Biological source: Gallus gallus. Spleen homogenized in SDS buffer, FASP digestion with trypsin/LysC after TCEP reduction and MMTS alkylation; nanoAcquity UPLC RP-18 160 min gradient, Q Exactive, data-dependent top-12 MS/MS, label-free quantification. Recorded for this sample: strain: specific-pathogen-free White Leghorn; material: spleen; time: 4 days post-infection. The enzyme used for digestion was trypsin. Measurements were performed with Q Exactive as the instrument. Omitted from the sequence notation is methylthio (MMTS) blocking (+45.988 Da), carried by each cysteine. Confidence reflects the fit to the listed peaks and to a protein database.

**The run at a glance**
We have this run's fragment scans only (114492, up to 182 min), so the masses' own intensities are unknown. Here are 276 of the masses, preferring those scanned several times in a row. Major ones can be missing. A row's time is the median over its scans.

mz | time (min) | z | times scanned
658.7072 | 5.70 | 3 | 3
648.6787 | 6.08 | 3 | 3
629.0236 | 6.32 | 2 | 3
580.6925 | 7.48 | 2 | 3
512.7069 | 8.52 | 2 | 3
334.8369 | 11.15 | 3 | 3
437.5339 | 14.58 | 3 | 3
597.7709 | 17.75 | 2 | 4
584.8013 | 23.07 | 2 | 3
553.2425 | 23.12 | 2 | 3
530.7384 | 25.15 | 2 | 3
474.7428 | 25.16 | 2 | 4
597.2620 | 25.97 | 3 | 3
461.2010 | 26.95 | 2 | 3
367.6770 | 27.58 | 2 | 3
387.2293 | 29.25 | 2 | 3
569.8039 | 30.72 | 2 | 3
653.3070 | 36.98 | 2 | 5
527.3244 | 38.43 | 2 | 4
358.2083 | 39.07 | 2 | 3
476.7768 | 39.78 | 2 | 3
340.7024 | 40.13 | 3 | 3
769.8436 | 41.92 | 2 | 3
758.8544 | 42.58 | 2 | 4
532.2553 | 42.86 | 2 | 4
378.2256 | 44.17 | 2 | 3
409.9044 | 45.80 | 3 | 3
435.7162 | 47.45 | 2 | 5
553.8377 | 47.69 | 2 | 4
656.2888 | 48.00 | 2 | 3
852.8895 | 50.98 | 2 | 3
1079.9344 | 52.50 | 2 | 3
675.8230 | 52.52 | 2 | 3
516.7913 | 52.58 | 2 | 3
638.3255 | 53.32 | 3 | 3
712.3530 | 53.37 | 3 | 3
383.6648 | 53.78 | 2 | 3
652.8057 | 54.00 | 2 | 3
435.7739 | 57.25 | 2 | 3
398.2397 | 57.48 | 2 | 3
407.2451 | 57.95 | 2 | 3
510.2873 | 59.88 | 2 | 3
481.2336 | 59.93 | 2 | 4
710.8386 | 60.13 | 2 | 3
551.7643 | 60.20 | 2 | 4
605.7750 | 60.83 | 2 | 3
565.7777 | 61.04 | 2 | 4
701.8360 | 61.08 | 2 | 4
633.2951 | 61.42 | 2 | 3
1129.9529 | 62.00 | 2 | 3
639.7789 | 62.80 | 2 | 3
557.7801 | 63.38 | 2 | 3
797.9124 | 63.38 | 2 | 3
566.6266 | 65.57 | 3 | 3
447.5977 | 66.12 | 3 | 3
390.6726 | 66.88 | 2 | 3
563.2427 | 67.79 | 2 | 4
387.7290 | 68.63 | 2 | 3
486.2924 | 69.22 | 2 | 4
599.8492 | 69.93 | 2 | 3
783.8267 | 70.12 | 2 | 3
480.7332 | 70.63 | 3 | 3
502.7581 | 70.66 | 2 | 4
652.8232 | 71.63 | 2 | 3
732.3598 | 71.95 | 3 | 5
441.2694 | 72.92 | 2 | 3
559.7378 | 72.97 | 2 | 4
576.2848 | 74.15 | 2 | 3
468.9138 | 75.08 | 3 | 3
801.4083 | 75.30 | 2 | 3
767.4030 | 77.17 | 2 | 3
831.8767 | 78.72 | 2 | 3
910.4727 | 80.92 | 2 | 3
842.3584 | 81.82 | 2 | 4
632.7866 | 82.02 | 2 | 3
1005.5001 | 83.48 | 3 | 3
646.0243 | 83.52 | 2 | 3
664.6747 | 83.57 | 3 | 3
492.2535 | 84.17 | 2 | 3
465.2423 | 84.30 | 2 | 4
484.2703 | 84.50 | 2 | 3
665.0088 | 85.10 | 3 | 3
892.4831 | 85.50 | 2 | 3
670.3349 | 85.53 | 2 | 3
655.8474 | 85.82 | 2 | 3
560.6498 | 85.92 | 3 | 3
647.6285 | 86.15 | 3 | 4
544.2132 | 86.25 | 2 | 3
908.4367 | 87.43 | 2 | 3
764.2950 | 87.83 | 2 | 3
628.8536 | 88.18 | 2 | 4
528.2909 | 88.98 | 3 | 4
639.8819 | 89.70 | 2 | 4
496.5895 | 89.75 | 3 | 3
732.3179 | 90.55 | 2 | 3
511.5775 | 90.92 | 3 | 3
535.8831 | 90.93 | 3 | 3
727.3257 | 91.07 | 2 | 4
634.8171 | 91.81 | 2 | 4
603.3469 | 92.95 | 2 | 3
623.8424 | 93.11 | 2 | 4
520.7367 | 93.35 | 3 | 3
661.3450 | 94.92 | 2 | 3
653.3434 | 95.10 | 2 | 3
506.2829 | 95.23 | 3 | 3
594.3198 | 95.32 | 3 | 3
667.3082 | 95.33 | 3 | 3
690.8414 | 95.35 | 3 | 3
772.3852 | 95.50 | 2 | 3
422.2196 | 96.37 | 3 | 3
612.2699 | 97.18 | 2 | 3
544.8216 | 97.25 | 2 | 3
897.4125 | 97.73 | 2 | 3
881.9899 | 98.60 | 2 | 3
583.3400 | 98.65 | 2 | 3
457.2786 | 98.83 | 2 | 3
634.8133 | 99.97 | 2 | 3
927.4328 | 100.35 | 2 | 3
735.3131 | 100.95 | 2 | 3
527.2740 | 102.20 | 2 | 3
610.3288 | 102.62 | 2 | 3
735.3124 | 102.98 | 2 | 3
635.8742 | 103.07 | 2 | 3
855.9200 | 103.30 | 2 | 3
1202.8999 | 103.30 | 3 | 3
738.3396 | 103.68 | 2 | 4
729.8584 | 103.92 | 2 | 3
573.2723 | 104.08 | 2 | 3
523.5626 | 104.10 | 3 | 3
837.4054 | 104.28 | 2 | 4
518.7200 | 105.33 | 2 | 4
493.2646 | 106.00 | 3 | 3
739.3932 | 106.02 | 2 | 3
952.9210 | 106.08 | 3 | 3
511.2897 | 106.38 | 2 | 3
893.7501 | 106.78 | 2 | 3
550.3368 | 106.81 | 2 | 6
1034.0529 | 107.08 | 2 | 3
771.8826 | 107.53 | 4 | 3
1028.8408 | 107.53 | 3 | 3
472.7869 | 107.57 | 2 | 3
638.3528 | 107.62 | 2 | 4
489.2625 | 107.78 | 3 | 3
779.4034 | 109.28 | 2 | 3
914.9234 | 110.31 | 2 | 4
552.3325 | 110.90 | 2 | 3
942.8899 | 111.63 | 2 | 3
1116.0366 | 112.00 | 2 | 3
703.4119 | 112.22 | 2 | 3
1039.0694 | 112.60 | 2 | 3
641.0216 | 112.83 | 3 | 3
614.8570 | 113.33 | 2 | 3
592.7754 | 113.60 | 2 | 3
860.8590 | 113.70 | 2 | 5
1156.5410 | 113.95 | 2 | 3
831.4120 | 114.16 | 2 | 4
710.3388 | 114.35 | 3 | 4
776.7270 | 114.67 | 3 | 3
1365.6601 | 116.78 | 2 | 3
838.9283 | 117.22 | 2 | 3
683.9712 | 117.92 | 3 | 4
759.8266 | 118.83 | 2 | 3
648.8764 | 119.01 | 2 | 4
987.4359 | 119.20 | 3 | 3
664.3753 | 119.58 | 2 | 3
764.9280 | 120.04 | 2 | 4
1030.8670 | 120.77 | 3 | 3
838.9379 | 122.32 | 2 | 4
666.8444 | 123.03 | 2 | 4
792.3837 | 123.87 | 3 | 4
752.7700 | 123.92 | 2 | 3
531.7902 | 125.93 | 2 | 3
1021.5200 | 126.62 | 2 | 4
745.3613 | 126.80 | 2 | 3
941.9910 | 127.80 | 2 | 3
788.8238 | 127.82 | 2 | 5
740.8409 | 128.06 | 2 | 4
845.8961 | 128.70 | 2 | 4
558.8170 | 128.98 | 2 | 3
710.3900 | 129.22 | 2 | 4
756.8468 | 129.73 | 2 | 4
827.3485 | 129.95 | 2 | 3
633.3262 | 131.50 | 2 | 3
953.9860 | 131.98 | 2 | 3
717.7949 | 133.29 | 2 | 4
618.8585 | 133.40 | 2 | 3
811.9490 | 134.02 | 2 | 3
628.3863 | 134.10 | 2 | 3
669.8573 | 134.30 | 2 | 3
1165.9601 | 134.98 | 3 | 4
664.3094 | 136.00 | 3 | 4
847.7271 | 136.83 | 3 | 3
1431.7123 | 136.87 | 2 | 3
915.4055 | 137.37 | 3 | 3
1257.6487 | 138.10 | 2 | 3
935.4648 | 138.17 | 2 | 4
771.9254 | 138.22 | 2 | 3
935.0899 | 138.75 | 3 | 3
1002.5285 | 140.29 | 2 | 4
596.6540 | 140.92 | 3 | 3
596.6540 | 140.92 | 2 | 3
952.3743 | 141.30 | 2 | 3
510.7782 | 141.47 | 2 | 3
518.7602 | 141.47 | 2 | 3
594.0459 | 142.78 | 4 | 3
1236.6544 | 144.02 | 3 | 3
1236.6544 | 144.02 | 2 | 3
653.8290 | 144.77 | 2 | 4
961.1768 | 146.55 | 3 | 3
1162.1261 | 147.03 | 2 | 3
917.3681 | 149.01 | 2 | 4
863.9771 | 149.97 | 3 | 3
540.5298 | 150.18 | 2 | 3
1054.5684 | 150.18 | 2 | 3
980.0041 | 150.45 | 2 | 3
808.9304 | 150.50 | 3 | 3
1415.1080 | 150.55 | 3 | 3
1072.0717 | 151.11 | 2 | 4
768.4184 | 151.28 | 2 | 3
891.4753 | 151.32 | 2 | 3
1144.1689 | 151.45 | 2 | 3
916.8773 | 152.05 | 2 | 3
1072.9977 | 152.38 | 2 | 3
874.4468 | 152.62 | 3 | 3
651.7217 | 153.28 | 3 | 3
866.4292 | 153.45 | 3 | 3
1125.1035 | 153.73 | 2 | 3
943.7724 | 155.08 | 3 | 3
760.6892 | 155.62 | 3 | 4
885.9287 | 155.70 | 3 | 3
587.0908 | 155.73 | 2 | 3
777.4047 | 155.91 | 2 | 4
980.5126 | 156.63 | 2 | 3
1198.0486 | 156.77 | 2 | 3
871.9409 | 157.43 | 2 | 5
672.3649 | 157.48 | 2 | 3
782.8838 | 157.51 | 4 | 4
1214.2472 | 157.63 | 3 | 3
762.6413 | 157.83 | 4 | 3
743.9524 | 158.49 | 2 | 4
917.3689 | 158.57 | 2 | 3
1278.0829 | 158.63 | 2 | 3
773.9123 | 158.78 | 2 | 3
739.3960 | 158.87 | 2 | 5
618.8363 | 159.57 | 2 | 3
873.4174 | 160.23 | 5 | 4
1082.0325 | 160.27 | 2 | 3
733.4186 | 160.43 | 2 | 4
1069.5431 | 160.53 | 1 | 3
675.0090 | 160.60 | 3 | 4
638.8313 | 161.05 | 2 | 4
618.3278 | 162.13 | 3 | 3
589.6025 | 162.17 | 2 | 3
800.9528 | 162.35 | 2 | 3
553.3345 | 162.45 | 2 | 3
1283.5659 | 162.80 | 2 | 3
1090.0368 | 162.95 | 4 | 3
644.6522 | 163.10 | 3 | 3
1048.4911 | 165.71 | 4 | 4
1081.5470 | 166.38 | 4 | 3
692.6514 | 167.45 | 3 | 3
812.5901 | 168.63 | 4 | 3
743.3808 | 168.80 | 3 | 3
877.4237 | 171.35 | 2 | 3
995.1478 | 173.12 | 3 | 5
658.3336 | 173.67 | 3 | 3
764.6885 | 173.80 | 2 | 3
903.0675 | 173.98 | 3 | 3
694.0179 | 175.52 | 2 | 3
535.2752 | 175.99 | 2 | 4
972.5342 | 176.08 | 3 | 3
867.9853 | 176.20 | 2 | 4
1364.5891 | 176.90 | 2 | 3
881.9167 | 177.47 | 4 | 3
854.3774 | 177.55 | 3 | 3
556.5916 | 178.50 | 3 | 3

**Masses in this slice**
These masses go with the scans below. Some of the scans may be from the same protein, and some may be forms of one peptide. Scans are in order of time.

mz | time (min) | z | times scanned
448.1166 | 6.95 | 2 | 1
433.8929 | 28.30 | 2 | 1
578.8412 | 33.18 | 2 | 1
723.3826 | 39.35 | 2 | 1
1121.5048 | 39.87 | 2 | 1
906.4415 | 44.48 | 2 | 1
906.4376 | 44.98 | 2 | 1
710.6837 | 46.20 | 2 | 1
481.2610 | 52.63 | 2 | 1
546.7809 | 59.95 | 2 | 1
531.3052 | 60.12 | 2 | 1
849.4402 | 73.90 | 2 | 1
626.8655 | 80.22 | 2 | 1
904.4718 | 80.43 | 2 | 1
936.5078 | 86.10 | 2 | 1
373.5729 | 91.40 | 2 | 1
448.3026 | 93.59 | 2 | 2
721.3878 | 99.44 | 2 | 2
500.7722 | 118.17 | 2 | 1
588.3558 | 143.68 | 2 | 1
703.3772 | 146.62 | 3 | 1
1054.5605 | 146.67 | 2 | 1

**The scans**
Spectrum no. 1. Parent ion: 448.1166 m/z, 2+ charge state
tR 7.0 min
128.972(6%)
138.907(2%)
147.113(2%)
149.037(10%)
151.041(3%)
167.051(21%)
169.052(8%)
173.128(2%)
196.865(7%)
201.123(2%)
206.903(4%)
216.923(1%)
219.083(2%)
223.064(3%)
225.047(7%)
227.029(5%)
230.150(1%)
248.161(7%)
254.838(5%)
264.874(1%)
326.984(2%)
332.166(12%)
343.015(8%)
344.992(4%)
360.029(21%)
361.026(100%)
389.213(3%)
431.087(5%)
Explained peaks: nothing assigned
Call: unidentified

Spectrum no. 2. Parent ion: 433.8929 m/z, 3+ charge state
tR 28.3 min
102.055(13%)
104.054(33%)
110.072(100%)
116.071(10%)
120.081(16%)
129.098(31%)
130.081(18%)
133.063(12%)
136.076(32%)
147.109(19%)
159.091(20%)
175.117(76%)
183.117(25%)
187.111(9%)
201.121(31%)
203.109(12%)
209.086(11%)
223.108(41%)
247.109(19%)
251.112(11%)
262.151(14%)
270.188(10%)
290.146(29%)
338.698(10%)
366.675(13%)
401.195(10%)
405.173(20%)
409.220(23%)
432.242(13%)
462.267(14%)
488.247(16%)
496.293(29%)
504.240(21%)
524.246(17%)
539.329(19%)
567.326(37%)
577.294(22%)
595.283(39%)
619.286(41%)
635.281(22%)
Explained peaks: 175.117 -> y1 +R; 409.220 -> y3 +YA; 524.246 -> y4 +D; 595.283 -> y5 +A; 366.675 -> y6²⁺ +H; 496.293 -> b4; 567.326 -> b5 +A; 539.329 -> a5; 102.055 -> imm E; 110.072 -> imm H; 136.076 -> imm Y
Call: RLPEAHADYAR isolated at M+1, very high
From: RNA-binding protein 14 (RBM14, A0A8V0X366)

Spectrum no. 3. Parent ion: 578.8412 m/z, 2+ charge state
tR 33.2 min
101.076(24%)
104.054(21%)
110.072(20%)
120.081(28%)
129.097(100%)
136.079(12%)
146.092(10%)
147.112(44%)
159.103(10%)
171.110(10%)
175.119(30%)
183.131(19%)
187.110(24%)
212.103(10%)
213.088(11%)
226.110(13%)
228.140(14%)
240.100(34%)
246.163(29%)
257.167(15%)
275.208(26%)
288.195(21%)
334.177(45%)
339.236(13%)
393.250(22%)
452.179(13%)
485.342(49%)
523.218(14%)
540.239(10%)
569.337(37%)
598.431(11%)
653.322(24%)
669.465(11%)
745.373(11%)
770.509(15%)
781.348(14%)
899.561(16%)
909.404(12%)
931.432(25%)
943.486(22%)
Explained peaks: 147.112 -> y1 +K; 275.208 -> y2 +K; 485.342 -> y4 +PI; 598.431 -> y5 +L; 669.465 -> y6 +A; 770.509 -> y7 +T; 899.561 -> y8 +E; 240.100 -> b2-NH3; 540.239 -> b5-H2O; 653.322 -> b6-H2O; 569.337 -> p-H2O²⁺; 339.236 -> int PIK
Call: QQETALPIKK isolated at M+1, very high
From: Methyl-CpG-binding protein 2 (OTUD5, A0A8V0XD16)

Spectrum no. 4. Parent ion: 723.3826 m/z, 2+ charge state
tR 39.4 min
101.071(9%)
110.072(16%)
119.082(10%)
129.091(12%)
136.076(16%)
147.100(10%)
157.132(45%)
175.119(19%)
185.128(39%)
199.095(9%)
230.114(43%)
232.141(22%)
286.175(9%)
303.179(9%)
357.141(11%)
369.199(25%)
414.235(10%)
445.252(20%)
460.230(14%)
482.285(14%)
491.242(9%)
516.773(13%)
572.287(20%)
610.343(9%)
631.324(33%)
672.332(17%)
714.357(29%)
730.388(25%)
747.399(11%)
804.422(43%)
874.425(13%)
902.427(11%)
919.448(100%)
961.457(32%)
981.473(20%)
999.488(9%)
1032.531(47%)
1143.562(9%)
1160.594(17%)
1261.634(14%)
Explained peaks: 175.119 -> y1 +R; 232.141 -> y2 +G; 369.199 -> y3 +H; 482.285 -> y4 +L; 610.343 -> y5 +Q; 747.399 -> y6 +H; 804.422 -> y7 +G; 919.448 -> y8 +N[Deamidated]; 460.230 -> y8²⁺; 1032.531 -> y9 +L; 516.773 -> y9²⁺; 1160.594 -> y10 +Q; 1261.634 -> y11 +T; 631.324 -> y11²⁺; 185.128 -> b2 +AI; 286.175 -> b3 +T; 414.235 -> b4 +Q; 902.427 -> y8-NH3; 1143.562 -> y10-NH3; 572.287 -> y10-NH3²⁺; 157.132 -> a2; 230.114 -> int TQ; 101.071 -> imm Q; 110.072 -> imm H
Call: AITQLN[Deamidated]GHQLHGR, very high
From: RNA-binding protein 14 (RBM14, A0A8V0X366)

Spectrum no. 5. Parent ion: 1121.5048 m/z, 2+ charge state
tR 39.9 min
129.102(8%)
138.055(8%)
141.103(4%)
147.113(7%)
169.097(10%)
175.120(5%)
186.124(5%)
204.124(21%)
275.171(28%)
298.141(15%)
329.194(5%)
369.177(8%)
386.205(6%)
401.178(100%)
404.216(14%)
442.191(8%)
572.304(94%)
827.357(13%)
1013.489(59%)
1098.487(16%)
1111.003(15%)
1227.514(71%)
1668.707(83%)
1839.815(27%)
Explained peaks: 147.113 -> y1 +K; 275.171 -> y3 +AG; 404.216 -> y4 +E; 572.304 -> y6 +PA; 1013.489 -> y11; 1839.815 -> y19; 401.178 -> b3 +RED; 827.357 -> b7; 1098.487 -> b10 +AEA; 1227.514 -> b11 +E; 1668.707 -> b16; 129.102 -> y1-H2O; 186.124 -> y2-H2O; 386.205 -> y4-H2O; 141.103 -> int PA-CO; 169.097 -> int PA; 298.141 -> int PEA; 369.177 -> int AEPA; 442.191 -> int PSGAE
Call: REDPEAEAEAEPSGAEPAEAGK isolated at M+2, high
From: Methyl-CpG-binding protein 2 (OTUD5, A0A8V0XD16)

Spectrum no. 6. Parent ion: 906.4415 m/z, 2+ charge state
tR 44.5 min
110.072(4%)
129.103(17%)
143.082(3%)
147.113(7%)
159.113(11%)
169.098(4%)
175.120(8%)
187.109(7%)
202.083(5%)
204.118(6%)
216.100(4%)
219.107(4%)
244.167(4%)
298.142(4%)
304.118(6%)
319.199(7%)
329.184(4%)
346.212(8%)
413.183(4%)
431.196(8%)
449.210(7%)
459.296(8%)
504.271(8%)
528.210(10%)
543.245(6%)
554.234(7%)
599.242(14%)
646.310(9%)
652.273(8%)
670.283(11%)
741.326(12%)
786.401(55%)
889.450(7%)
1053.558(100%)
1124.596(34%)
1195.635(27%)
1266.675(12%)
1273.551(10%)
Explained peaks: 147.113 -> y1 +K; 244.167 -> y2 +P; 786.401 -> y8; 1053.558 -> y11 +PAV; 1124.596 -> y12 +A; 1195.635 -> y13 +A; 1266.675 -> y14 +A; 129.103 -> y1-H2O; 528.210 -> b7-H2O; 599.242 -> b8-H2O; 670.283 -> b9-H2O; 741.326 -> b10-H2O; 216.100 -> a3; 143.082 -> int AA; 169.098 -> int AP; 202.083 -> int GSG; 298.142 -> int PEA; 543.245 -> int PEASAS
Call: ADGSGGTAAAPAVPEASASPK, high
From: Methyl-CpG-binding protein 2 (OTUD5, A0A8V0XD16)

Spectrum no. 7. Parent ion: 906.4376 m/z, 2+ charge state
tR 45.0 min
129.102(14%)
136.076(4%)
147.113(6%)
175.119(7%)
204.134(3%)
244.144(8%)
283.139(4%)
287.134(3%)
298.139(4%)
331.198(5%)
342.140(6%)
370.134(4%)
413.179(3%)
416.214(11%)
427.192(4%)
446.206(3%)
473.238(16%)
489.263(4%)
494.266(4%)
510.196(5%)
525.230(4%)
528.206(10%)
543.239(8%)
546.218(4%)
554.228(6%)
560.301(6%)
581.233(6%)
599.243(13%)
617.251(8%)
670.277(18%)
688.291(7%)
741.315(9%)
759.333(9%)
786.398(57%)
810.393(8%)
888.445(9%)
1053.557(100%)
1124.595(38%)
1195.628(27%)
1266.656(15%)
The same precursor as scan 6. Shared peaks include that scan's y1, y8, y11, y12, y13 and y14.
Explained peaks: 147.113 -> y1 +K; 331.198 -> y3 +SP; 489.263 -> y5 +SA; 560.301 -> y6 +A; 786.398 -> y8 +PE; 1053.557 -> y11 +PAV; 1124.595 -> y12 +A; 1195.628 -> y13 +A; 1266.656 -> y14 +A; 546.218 -> b7; 617.251 -> b8 +A; 688.291 -> b9 +A; 759.333 -> b10 +A; 129.102 -> y1-H2O; 370.134 -> b5-H2O; 528.206 -> b7-H2O; 599.243 -> b8-H2O; 670.277 -> b9-H2O; 741.315 -> b10-H2O; 287.134 -> int GGTA; 298.139 -> int PEA; 543.239 -> int PEASAS
Call: ADGSGGTAAAPAVPEASASPK, high
From: Methyl-CpG-binding protein 2 (OTUD5, A0A8V0XD16)

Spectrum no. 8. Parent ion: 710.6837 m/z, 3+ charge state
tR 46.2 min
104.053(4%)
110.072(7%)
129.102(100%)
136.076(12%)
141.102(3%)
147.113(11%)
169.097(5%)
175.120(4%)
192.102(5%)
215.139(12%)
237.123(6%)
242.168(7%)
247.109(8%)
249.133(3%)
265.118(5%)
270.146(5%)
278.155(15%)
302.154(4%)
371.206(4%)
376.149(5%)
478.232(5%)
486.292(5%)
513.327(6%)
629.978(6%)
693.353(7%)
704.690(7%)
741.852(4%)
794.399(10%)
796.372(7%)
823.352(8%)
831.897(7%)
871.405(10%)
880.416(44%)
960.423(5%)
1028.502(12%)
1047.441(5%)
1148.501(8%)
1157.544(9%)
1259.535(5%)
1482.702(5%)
Explained peaks: 147.113 -> y1 +K; 278.155 -> y2 +M; 478.232 -> y4 +AE; 823.352 -> y7 +TED; 960.423 -> y8 +H; 1047.441 -> y9 +S; 1148.501 -> y10 +T; 796.372 -> y14²⁺; 831.897 -> y15²⁺ +A; 880.416 -> y16²⁺ +P; 629.978 -> y17³⁺ +K; 371.206 -> b7²⁺; 129.102 -> y1-H2O; 1259.535 -> y11-NH3; 871.405 -> y16-H2O²⁺; 215.139 -> a2; 704.690 -> p-H2O³⁺; 141.102 -> int PA-CO; 169.097 -> int PA; 270.146 -> int PAT; 104.053 -> imm M; 110.072 -> imm H
Call: ELKPATTLQTSHTEDAEMK, very high
From: peptidylprolyl isomerase (FKBP4, A0A3Q2U9P1)

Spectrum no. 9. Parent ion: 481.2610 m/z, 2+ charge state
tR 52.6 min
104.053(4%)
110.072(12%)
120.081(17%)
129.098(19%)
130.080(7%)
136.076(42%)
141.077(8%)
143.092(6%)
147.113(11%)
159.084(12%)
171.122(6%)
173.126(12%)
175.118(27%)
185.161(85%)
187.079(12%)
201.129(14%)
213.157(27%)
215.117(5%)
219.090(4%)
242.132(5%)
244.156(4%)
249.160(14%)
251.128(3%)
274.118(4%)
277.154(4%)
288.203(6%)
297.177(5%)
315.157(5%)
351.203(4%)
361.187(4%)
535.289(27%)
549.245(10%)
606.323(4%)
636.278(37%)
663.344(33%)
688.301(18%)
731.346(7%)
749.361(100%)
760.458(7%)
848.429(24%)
Explained peaks: 175.118 -> y1 +R; 549.245 -> y4 +NME; 636.278 -> y5 +S; 749.361 -> y6 +L; 848.429 -> y7 +V; 213.157 -> b2 +IV; 731.346 -> y6-H2O; 104.053 -> imm M
Call: IVLSNMER, very high
From: Inositol-1-monophosphatase (IMPA1, A0A8V0XJA5)

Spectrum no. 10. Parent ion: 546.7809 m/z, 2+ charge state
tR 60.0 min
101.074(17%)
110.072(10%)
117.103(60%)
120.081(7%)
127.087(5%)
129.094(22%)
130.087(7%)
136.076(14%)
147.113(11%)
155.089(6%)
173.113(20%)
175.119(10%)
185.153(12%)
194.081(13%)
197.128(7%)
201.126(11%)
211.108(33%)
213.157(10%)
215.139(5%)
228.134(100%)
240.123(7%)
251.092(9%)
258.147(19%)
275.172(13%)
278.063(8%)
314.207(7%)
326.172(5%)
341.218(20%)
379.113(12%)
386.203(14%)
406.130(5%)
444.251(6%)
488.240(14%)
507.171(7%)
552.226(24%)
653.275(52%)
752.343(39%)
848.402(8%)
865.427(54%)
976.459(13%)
Explained peaks: 147.113 -> y1 +K; 275.172 -> y2 +Q; 552.226 -> y4 +CQ; 653.275 -> y5 +T; 752.343 -> y6 +V; 865.427 -> y7 +L; 228.134 -> b2 +VQ; 341.218 -> b3 +L; 130.087 -> y1-NH3; 258.147 -> y2-NH3; 386.203 -> y3-NH3; 848.402 -> y7-NH3; 976.459 -> y8-NH3; 488.240 -> y8-H2O²⁺; 211.108 -> b2-NH3; 278.063 -> int CQ; 314.207 -> int LVT; 379.113 -> int TCQ; 507.171 -> int TCQQ
Call: VQLVTCQQK, very high
From: peptidylprolyl isomerase (FKBP4, A0A3Q2U9P1)

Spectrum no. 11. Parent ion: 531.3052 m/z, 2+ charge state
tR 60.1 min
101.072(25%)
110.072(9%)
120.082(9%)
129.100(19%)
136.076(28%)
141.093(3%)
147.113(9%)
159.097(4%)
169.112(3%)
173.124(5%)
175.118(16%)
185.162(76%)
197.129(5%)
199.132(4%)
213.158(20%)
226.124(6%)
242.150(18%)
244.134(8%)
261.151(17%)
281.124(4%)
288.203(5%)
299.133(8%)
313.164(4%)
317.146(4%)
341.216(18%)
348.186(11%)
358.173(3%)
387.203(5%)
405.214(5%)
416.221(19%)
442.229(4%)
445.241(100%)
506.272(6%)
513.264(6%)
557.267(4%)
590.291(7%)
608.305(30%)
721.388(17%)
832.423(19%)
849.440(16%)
Explained peaks: 147.113 -> y1 +K; 261.151 -> y2 +N; 348.186 -> y3 +S; 445.241 -> y4 +P; 608.305 -> y5 +Y; 721.388 -> y6 +L; 849.440 -> y7 +Q; 213.158 -> b2 +VI; 341.216 -> b3 +Q; 129.100 -> y1-H2O; 244.134 -> y2-NH3; 590.291 -> y5-H2O; 832.423 -> y7-NH3; 416.221 -> y7-H2O²⁺; 185.162 -> a2; 242.150 -> int IQ; 281.124 -> int PSN-H2O; 299.133 -> int PSN; 405.214 -> int QLY; 136.076 -> imm Y
Call: VIQLYPSNK, very high
From: peptidylprolyl isomerase (FKBP4, A0A3Q2U9P1)

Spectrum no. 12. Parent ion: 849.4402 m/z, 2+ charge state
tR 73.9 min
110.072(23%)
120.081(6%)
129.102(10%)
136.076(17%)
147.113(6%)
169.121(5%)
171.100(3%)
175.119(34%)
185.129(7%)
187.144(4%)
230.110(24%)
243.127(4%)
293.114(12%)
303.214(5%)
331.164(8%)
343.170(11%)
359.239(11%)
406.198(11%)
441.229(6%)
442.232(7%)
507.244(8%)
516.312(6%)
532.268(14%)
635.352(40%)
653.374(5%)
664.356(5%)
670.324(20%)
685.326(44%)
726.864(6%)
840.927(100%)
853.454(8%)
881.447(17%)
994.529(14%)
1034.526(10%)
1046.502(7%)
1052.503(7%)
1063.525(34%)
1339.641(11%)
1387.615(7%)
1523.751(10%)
Explained peaks: 175.119 -> y1 +R; 359.239 -> y3 +LA; 635.352 -> y5 +FE; 1034.526 -> y9; 343.170 -> b3 +RGE; 664.356 -> b6 +AHL; 1063.525 -> b10; 532.268 -> b10²⁺; 1339.641 -> b12 +FE; 670.324 -> b12²⁺; 726.864 -> b13²⁺ +L; 1523.751 -> b14 +A; 1046.502 -> b10-NH3; 840.927 -> p-NH3²⁺; 185.129 -> int LA; 110.072 -> imm H; 120.081 -> imm F
Call: RGEAHLAVNDFELAR, high
From: peptidylprolyl isomerase (FKBP4, A0A3Q2U9P1)

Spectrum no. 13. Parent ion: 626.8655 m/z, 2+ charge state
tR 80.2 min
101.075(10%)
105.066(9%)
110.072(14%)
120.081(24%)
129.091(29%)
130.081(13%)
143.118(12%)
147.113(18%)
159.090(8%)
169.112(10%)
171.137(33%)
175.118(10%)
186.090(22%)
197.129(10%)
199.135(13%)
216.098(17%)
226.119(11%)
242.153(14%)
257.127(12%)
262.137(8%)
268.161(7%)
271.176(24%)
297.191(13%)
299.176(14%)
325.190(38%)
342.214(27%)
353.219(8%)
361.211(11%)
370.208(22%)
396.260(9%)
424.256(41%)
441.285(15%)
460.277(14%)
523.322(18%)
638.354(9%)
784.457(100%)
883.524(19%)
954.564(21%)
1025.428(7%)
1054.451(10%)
Explained peaks: 147.113 -> y1 +K; 262.137 -> y2 +D; 361.211 -> y3 +V; 460.277 -> y4 +V; 784.457 -> y8; 883.524 -> y9 +V; 954.564 -> y10 +A; 186.090 -> b3 +GAG; 299.176 -> b4 +L; 370.208 -> b5 +A; 271.176 -> a4; 342.214 -> a5; 226.119 -> int PAG; 424.256 -> int PAGVV; 523.322 -> int PAGVVV
Call: GAGLAVPAGVVVDK, very high
From: RNA-binding protein 14 (RBM14, A0A8V0X366)

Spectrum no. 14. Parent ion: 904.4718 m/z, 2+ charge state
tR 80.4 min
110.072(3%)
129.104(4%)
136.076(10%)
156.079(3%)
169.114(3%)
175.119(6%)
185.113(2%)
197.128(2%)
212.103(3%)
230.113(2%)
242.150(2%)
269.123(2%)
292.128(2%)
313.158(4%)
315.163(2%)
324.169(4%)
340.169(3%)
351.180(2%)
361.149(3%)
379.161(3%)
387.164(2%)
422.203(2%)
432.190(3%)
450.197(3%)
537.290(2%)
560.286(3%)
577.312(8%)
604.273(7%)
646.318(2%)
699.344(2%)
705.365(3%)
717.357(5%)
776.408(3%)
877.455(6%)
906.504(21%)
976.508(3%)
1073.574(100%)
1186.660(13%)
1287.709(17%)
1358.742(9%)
Explained peaks: 175.119 -> y1 +R; 577.312 -> y5; 705.365 -> y6 +Q; 776.408 -> y7 +A; 877.455 -> y8 +T; 976.508 -> y9 +V; 1073.574 -> y10 +P; 537.290 -> y10²⁺; 1186.660 -> y11 +L; 1287.709 -> y12 +T; 1358.742 -> y13 +A; 292.128 -> b3 +AGY; 379.161 -> b4 +S; 450.197 -> b5 +A; 560.286 -> y5-NH3; 361.149 -> b4-H2O; 432.190 -> b5-H2O; 604.273 -> b7-H2O; 717.357 -> b8-H2O; 422.203 -> a5; 197.128 -> int PV; 212.103 -> int SAA-H2O; 230.113 -> int SAA; 136.076 -> imm Y
Call: AGYSAATLPVTAQPAAYR, very high
From: RNA-binding protein 14 (RBM14, A0A8V0X366)

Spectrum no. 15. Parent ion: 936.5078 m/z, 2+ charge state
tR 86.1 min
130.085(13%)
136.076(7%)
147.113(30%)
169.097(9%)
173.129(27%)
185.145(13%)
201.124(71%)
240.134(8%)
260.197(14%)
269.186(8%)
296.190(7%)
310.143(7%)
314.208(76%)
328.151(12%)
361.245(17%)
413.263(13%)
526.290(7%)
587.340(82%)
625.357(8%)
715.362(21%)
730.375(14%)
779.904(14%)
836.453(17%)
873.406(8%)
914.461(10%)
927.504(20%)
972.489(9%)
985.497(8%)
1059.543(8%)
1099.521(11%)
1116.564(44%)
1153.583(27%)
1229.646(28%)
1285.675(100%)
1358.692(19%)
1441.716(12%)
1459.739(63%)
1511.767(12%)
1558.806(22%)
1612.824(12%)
Explained peaks: 147.113 -> y1 +K; 260.197 -> y2 +I; 361.245 -> y3 +T; 587.340 -> y5 +PE; 1059.543 -> y9; 1116.564 -> y10 +G; 1229.646 -> y11 +L; 1358.692 -> y12 +E; 1459.739 -> y13 +T; 730.375 -> y13²⁺; 1558.806 -> y14 +V; 779.904 -> y14²⁺; 836.453 -> y15²⁺ +L; 201.124 -> b2 +SL; 314.208 -> b3 +L; 1285.675 -> b12; 1511.767 -> b14 +PE; 1612.824 -> b15 +T; 130.085 -> y1-NH3; 625.357 -> b6-H2O; 173.129 -> a2; 927.504 -> p-H2O²⁺; 328.151 -> int PET
Call: SLLVTELGSNRDPETIK, very high
From: Inositol-1-monophosphatase (IMPA1, A0A8V0XJA5)

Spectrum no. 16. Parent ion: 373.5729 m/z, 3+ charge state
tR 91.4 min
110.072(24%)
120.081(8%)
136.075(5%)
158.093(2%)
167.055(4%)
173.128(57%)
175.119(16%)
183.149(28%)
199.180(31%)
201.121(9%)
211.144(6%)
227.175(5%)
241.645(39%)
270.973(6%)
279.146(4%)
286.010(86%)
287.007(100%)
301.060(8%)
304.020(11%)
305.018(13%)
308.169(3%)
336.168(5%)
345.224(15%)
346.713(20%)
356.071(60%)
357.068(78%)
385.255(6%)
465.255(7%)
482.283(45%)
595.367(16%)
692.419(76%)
Explained peaks: 175.119 -> y1 +R; 345.224 -> y3 +GI; 482.283 -> y4 +H; 241.645 -> y4²⁺; 595.367 -> y5 +I; 692.419 -> y6 +P; 346.713 -> y6²⁺; 227.175 -> b2 +LL; 158.093 -> y1-NH3; 465.255 -> y4-NH3; 199.180 -> a2; 308.169 -> int IHG; 110.072 -> imm H
Call: LLSIPIHGIR, very high
From: Inositol-1-monophosphatase (IMPA1, A0A8V0XJA5)

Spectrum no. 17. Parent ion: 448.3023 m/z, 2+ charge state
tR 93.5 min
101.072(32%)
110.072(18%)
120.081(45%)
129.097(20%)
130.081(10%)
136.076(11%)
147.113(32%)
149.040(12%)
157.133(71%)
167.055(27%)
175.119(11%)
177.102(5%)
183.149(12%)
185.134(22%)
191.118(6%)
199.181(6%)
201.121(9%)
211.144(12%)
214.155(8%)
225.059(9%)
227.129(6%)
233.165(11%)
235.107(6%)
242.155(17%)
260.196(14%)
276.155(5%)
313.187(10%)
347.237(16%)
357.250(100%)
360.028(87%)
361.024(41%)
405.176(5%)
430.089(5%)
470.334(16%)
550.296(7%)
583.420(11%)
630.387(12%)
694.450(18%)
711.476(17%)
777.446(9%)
Explained peaks: 147.113 -> y1 +K; 260.196 -> y2 +L; 357.250 -> y3 +P; 470.334 -> y4 +I; 583.420 -> y5 +I; 711.476 -> y6 +Q; 313.187 -> b3 +ALQ; 694.450 -> y6-NH3; 157.133 -> a2; 101.072 -> imm Q
Call: ALQIIPLK, very high
From: Inositol-1-monophosphatase (IMPA1, A0A8V0XJA5)

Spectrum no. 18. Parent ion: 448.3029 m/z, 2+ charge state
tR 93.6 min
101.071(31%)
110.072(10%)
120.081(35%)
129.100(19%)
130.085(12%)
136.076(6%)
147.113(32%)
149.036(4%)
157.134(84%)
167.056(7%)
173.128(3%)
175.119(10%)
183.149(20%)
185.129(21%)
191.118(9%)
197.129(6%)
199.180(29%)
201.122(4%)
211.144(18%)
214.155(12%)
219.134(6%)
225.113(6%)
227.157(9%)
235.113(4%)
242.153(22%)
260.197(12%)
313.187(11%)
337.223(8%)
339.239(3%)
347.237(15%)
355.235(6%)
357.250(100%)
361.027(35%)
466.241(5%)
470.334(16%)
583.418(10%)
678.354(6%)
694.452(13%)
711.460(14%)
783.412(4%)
Same precursor as scan 17 and at about the same time. Shared peaks include scan 17's b3, y1, y2, y3, y4 and y5.
Explained peaks: 147.113 -> y1 +K; 260.197 -> y2 +L; 357.250 -> y3 +P; 470.334 -> y4 +I; 583.418 -> y5 +I; 185.129 -> b2 +AL; 313.187 -> b3 +Q; 130.085 -> y1-NH3; 339.239 -> y3-H2O; 227.157 -> y4-NH3²⁺; 694.452 -> y6-NH3; 157.134 -> a2; 183.149 -> int IP-CO; 211.144 -> int IP; 355.235 -> int LQI; 101.071 -> imm Q
Call: ALQIIPLK, very high
From: Inositol-1-monophosphatase (IMPA1, A0A8V0XJA5)

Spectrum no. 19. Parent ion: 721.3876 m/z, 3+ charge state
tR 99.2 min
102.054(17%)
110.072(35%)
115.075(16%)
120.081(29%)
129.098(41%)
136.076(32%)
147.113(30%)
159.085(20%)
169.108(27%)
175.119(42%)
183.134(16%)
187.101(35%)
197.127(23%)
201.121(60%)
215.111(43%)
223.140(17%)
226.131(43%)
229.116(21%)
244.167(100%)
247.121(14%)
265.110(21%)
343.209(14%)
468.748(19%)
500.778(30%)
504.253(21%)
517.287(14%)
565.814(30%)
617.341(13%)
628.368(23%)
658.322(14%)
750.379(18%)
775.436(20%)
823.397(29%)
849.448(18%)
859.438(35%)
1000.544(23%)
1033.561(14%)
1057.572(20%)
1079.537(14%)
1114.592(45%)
Explained peaks: 175.119 -> y1 +R; 1033.561 -> y9; 517.287 -> y9²⁺; 565.814 -> y10²⁺ +P; 136.076 -> imm Y
Call: TAICNLILGSPPSKVYGNIR, very low
From: RNA-binding protein PNO1 (PNO1, Q5F414), if the peptide is right

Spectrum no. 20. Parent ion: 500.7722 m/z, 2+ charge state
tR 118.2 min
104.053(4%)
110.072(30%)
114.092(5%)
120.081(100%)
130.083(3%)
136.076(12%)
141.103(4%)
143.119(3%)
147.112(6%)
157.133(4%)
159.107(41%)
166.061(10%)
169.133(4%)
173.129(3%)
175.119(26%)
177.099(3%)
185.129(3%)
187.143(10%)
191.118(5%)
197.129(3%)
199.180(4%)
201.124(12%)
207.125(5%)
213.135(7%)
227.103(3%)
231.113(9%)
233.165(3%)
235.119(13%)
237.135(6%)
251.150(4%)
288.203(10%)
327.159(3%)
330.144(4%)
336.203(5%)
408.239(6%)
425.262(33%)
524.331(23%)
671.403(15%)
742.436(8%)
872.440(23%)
Explained peaks: 175.119 -> y1 +R; 288.203 -> y2 +L; 425.262 -> y3 +H; 524.331 -> y4 +V; 671.403 -> y5 +F; 336.203 -> y5²⁺; 742.436 -> y6 +A; 330.144 -> b3 +[Gln->pyro-Glu]-QFA; 408.239 -> y3-NH3; 231.113 -> a2; 237.135 -> int VH; 251.150 -> int HL; 110.072 -> imm H; 120.081 -> imm F
Call: [Gln->pyro-Glu]-QFAFVHLR, very high
From: RNA-binding protein 14 (RBM14, A0A8V0X366)

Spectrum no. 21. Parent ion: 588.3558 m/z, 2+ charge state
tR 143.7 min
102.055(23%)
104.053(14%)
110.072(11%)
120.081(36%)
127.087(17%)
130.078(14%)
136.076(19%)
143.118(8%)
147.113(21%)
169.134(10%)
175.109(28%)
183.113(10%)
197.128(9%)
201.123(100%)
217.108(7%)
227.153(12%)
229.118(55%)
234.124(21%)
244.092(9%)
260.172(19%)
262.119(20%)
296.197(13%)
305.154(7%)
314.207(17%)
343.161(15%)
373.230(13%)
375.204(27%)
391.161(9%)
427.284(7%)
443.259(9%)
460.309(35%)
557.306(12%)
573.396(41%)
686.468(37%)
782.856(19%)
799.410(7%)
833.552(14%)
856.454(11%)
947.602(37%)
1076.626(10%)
Explained peaks: 147.113 -> y1 +K; 460.309 -> y4 +SLI; 573.396 -> y5 +I; 686.468 -> y6 +I; 833.552 -> y7 +F; 947.602 -> y8 +N; 1076.626 -> y9 +E; 229.118 -> b2 +VE; 343.161 -> b3 +N; 201.123 -> a2; 234.124 -> int NF-CO; 244.092 -> int EN; 262.119 -> int NF; 296.197 -> int IIS-H2O; 314.207 -> int IIS; 375.204 -> int NFI; 391.161 -> int ENF; 102.055 -> imm E; 120.081 -> imm F
Call: VENFIISLIK, very high
From: Inositol-1-monophosphatase (IMPA1, A0A8V0XJA5)

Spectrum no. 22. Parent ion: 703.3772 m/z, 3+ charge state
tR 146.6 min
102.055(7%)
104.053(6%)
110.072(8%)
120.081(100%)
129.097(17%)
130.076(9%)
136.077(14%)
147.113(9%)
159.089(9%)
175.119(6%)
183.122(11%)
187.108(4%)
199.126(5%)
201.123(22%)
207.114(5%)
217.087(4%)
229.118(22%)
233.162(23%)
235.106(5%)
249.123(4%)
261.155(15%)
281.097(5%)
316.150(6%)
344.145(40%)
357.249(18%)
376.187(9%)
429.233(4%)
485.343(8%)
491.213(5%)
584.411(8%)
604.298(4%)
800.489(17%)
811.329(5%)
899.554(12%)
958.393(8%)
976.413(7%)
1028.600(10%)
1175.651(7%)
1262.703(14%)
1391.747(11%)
Explained peaks: 147.113 -> y1 +K; 357.249 -> y3 +PL; 485.343 -> y4 +K; 584.411 -> y5 +V; 800.489 -> y7 +TD; 899.554 -> y8 +V; 1028.600 -> y9 +E; 1262.703 -> y11 +SF; 1391.747 -> y12 +E; 229.118 -> b2 +LD; 344.145 -> b3 +D; 604.298 -> b5 +LF; 201.123 -> a2; 316.150 -> a3; 207.114 -> int SF-CO; 235.106 -> int SF; 376.187 -> int DLF; 491.213 -> int DDLF; 102.055 -> imm E; 120.081 -> imm F
Call: LDDLFLESFEVTDVKPLK, very high
From: RNA-binding protein PNO1 (PNO1, Q5F414)

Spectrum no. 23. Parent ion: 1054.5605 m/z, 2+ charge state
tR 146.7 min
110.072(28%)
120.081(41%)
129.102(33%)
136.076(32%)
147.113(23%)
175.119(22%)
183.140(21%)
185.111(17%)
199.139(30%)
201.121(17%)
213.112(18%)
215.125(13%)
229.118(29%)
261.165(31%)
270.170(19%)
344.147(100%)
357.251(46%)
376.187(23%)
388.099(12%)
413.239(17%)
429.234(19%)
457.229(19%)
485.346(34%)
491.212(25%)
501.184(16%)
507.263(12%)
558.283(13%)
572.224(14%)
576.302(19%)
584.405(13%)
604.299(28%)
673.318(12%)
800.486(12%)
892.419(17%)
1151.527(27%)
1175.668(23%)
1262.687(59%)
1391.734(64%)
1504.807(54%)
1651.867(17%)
The same neutral mass as scan 22, at another charge and at about the same time. The peaks in common include that scan's b5, y1, y3, y4, y5, y7, y11 and y12.
Explained peaks: 147.113 -> y1 +K; 357.251 -> y3 +PL; 485.346 -> y4 +K; 584.405 -> y5 +V; 800.486 -> y7 +TD; 1175.668 -> y10 +FEV; 1262.687 -> y11 +S; 1391.734 -> y12 +E; 1504.807 -> y13 +L; 1651.867 -> y14 +F; 229.118 -> b2 +LD; 344.147 -> b3 +D; 457.229 -> b4 +L; 604.299 -> b5 +F; 129.102 -> y1-H2O; 201.121 -> a2; 429.234 -> a4; 576.302 -> a5; 376.187 -> int DLF; 491.212 -> int DDLF; 120.081 -> imm F
Call: LDDLFLESFEVTDVKPLK, very high
From: RNA-binding protein PNO1 (PNO1, Q5F414)

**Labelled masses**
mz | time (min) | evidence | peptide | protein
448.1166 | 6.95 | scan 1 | unknown | -
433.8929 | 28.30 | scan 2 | RLPEAHADYAR isolated at M+1 | RBM14
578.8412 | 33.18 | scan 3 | QQETALPIKK isolated at M+1 | OTUD5
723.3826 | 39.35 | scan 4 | AITQLN[Deamidated]GHQLHGR | RBM14
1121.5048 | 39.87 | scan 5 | REDPEAEAEAEPSGAEPAEAGK isolated at M+2 | OTUD5
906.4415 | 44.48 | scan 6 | ADGSGGTAAAPAVPEASASPK | OTUD5
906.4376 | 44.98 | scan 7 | ADGSGGTAAAPAVPEASASPK | OTUD5
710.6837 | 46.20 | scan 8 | ELKPATTLQTSHTEDAEMK | FKBP4
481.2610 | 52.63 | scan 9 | IVLSNMER | IMPA1
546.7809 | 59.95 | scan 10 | VQLVTCQQK | FKBP4
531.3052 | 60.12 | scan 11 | VIQLYPSNK | FKBP4
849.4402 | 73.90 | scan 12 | RGEAHLAVNDFELAR | FKBP4
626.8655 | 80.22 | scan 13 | GAGLAVPAGVVVDK | RBM14
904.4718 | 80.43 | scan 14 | AGYSAATLPVTAQPAAYR | RBM14
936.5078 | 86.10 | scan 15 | SLLVTELGSNRDPETIK | IMPA1
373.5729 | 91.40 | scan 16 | LLSIPIHGIR | IMPA1
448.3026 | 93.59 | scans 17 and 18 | ALQIIPLK | IMPA1
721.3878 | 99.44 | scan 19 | TAICNLILGSPPSKVYGNIR (only a guess) | PNO1, if the peptide is right
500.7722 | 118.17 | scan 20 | [Gln->pyro-Glu]-QFAFVHLR | RBM14
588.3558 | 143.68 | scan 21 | VENFIISLIK | IMPA1
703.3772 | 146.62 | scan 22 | LDDLFLESFEVTDVKPLK | PNO1
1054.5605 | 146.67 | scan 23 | LDDLFLESFEVTDVKPLK | PNO1

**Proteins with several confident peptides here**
- Scans 2, 4, 13, 14 and 20: 5 peptides of RNA-binding protein 14 (RBM14, A0A8V0X366). These scans cover residues 67-74, 82-94, 184-197, 283-300 and 716-726 of its 748 residues.
- Scans 3, 5, 6 and 7: 3 peptides of Methyl-CpG-binding protein 2 (OTUD5, A0A8V0XD16). These scans cover residues 11-53 and 267-276 of its 701 residues.
- Scans 8, 10, 11 and 12: 4 peptides of peptidylprolyl isomerase (FKBP4, A0A3Q2U9P1). These scans cover residues 352-366, 372-380, 384-392 and 415-433 of its 464 residues.
- Scans 9, 15, 16, 17, 18 and 21: 5 peptides of Inositol-1-monophosphatase (IMPA1, A0A8V0XJA5). These scans cover residues 80-89, 187-221 and 295-302 of its 308 residues.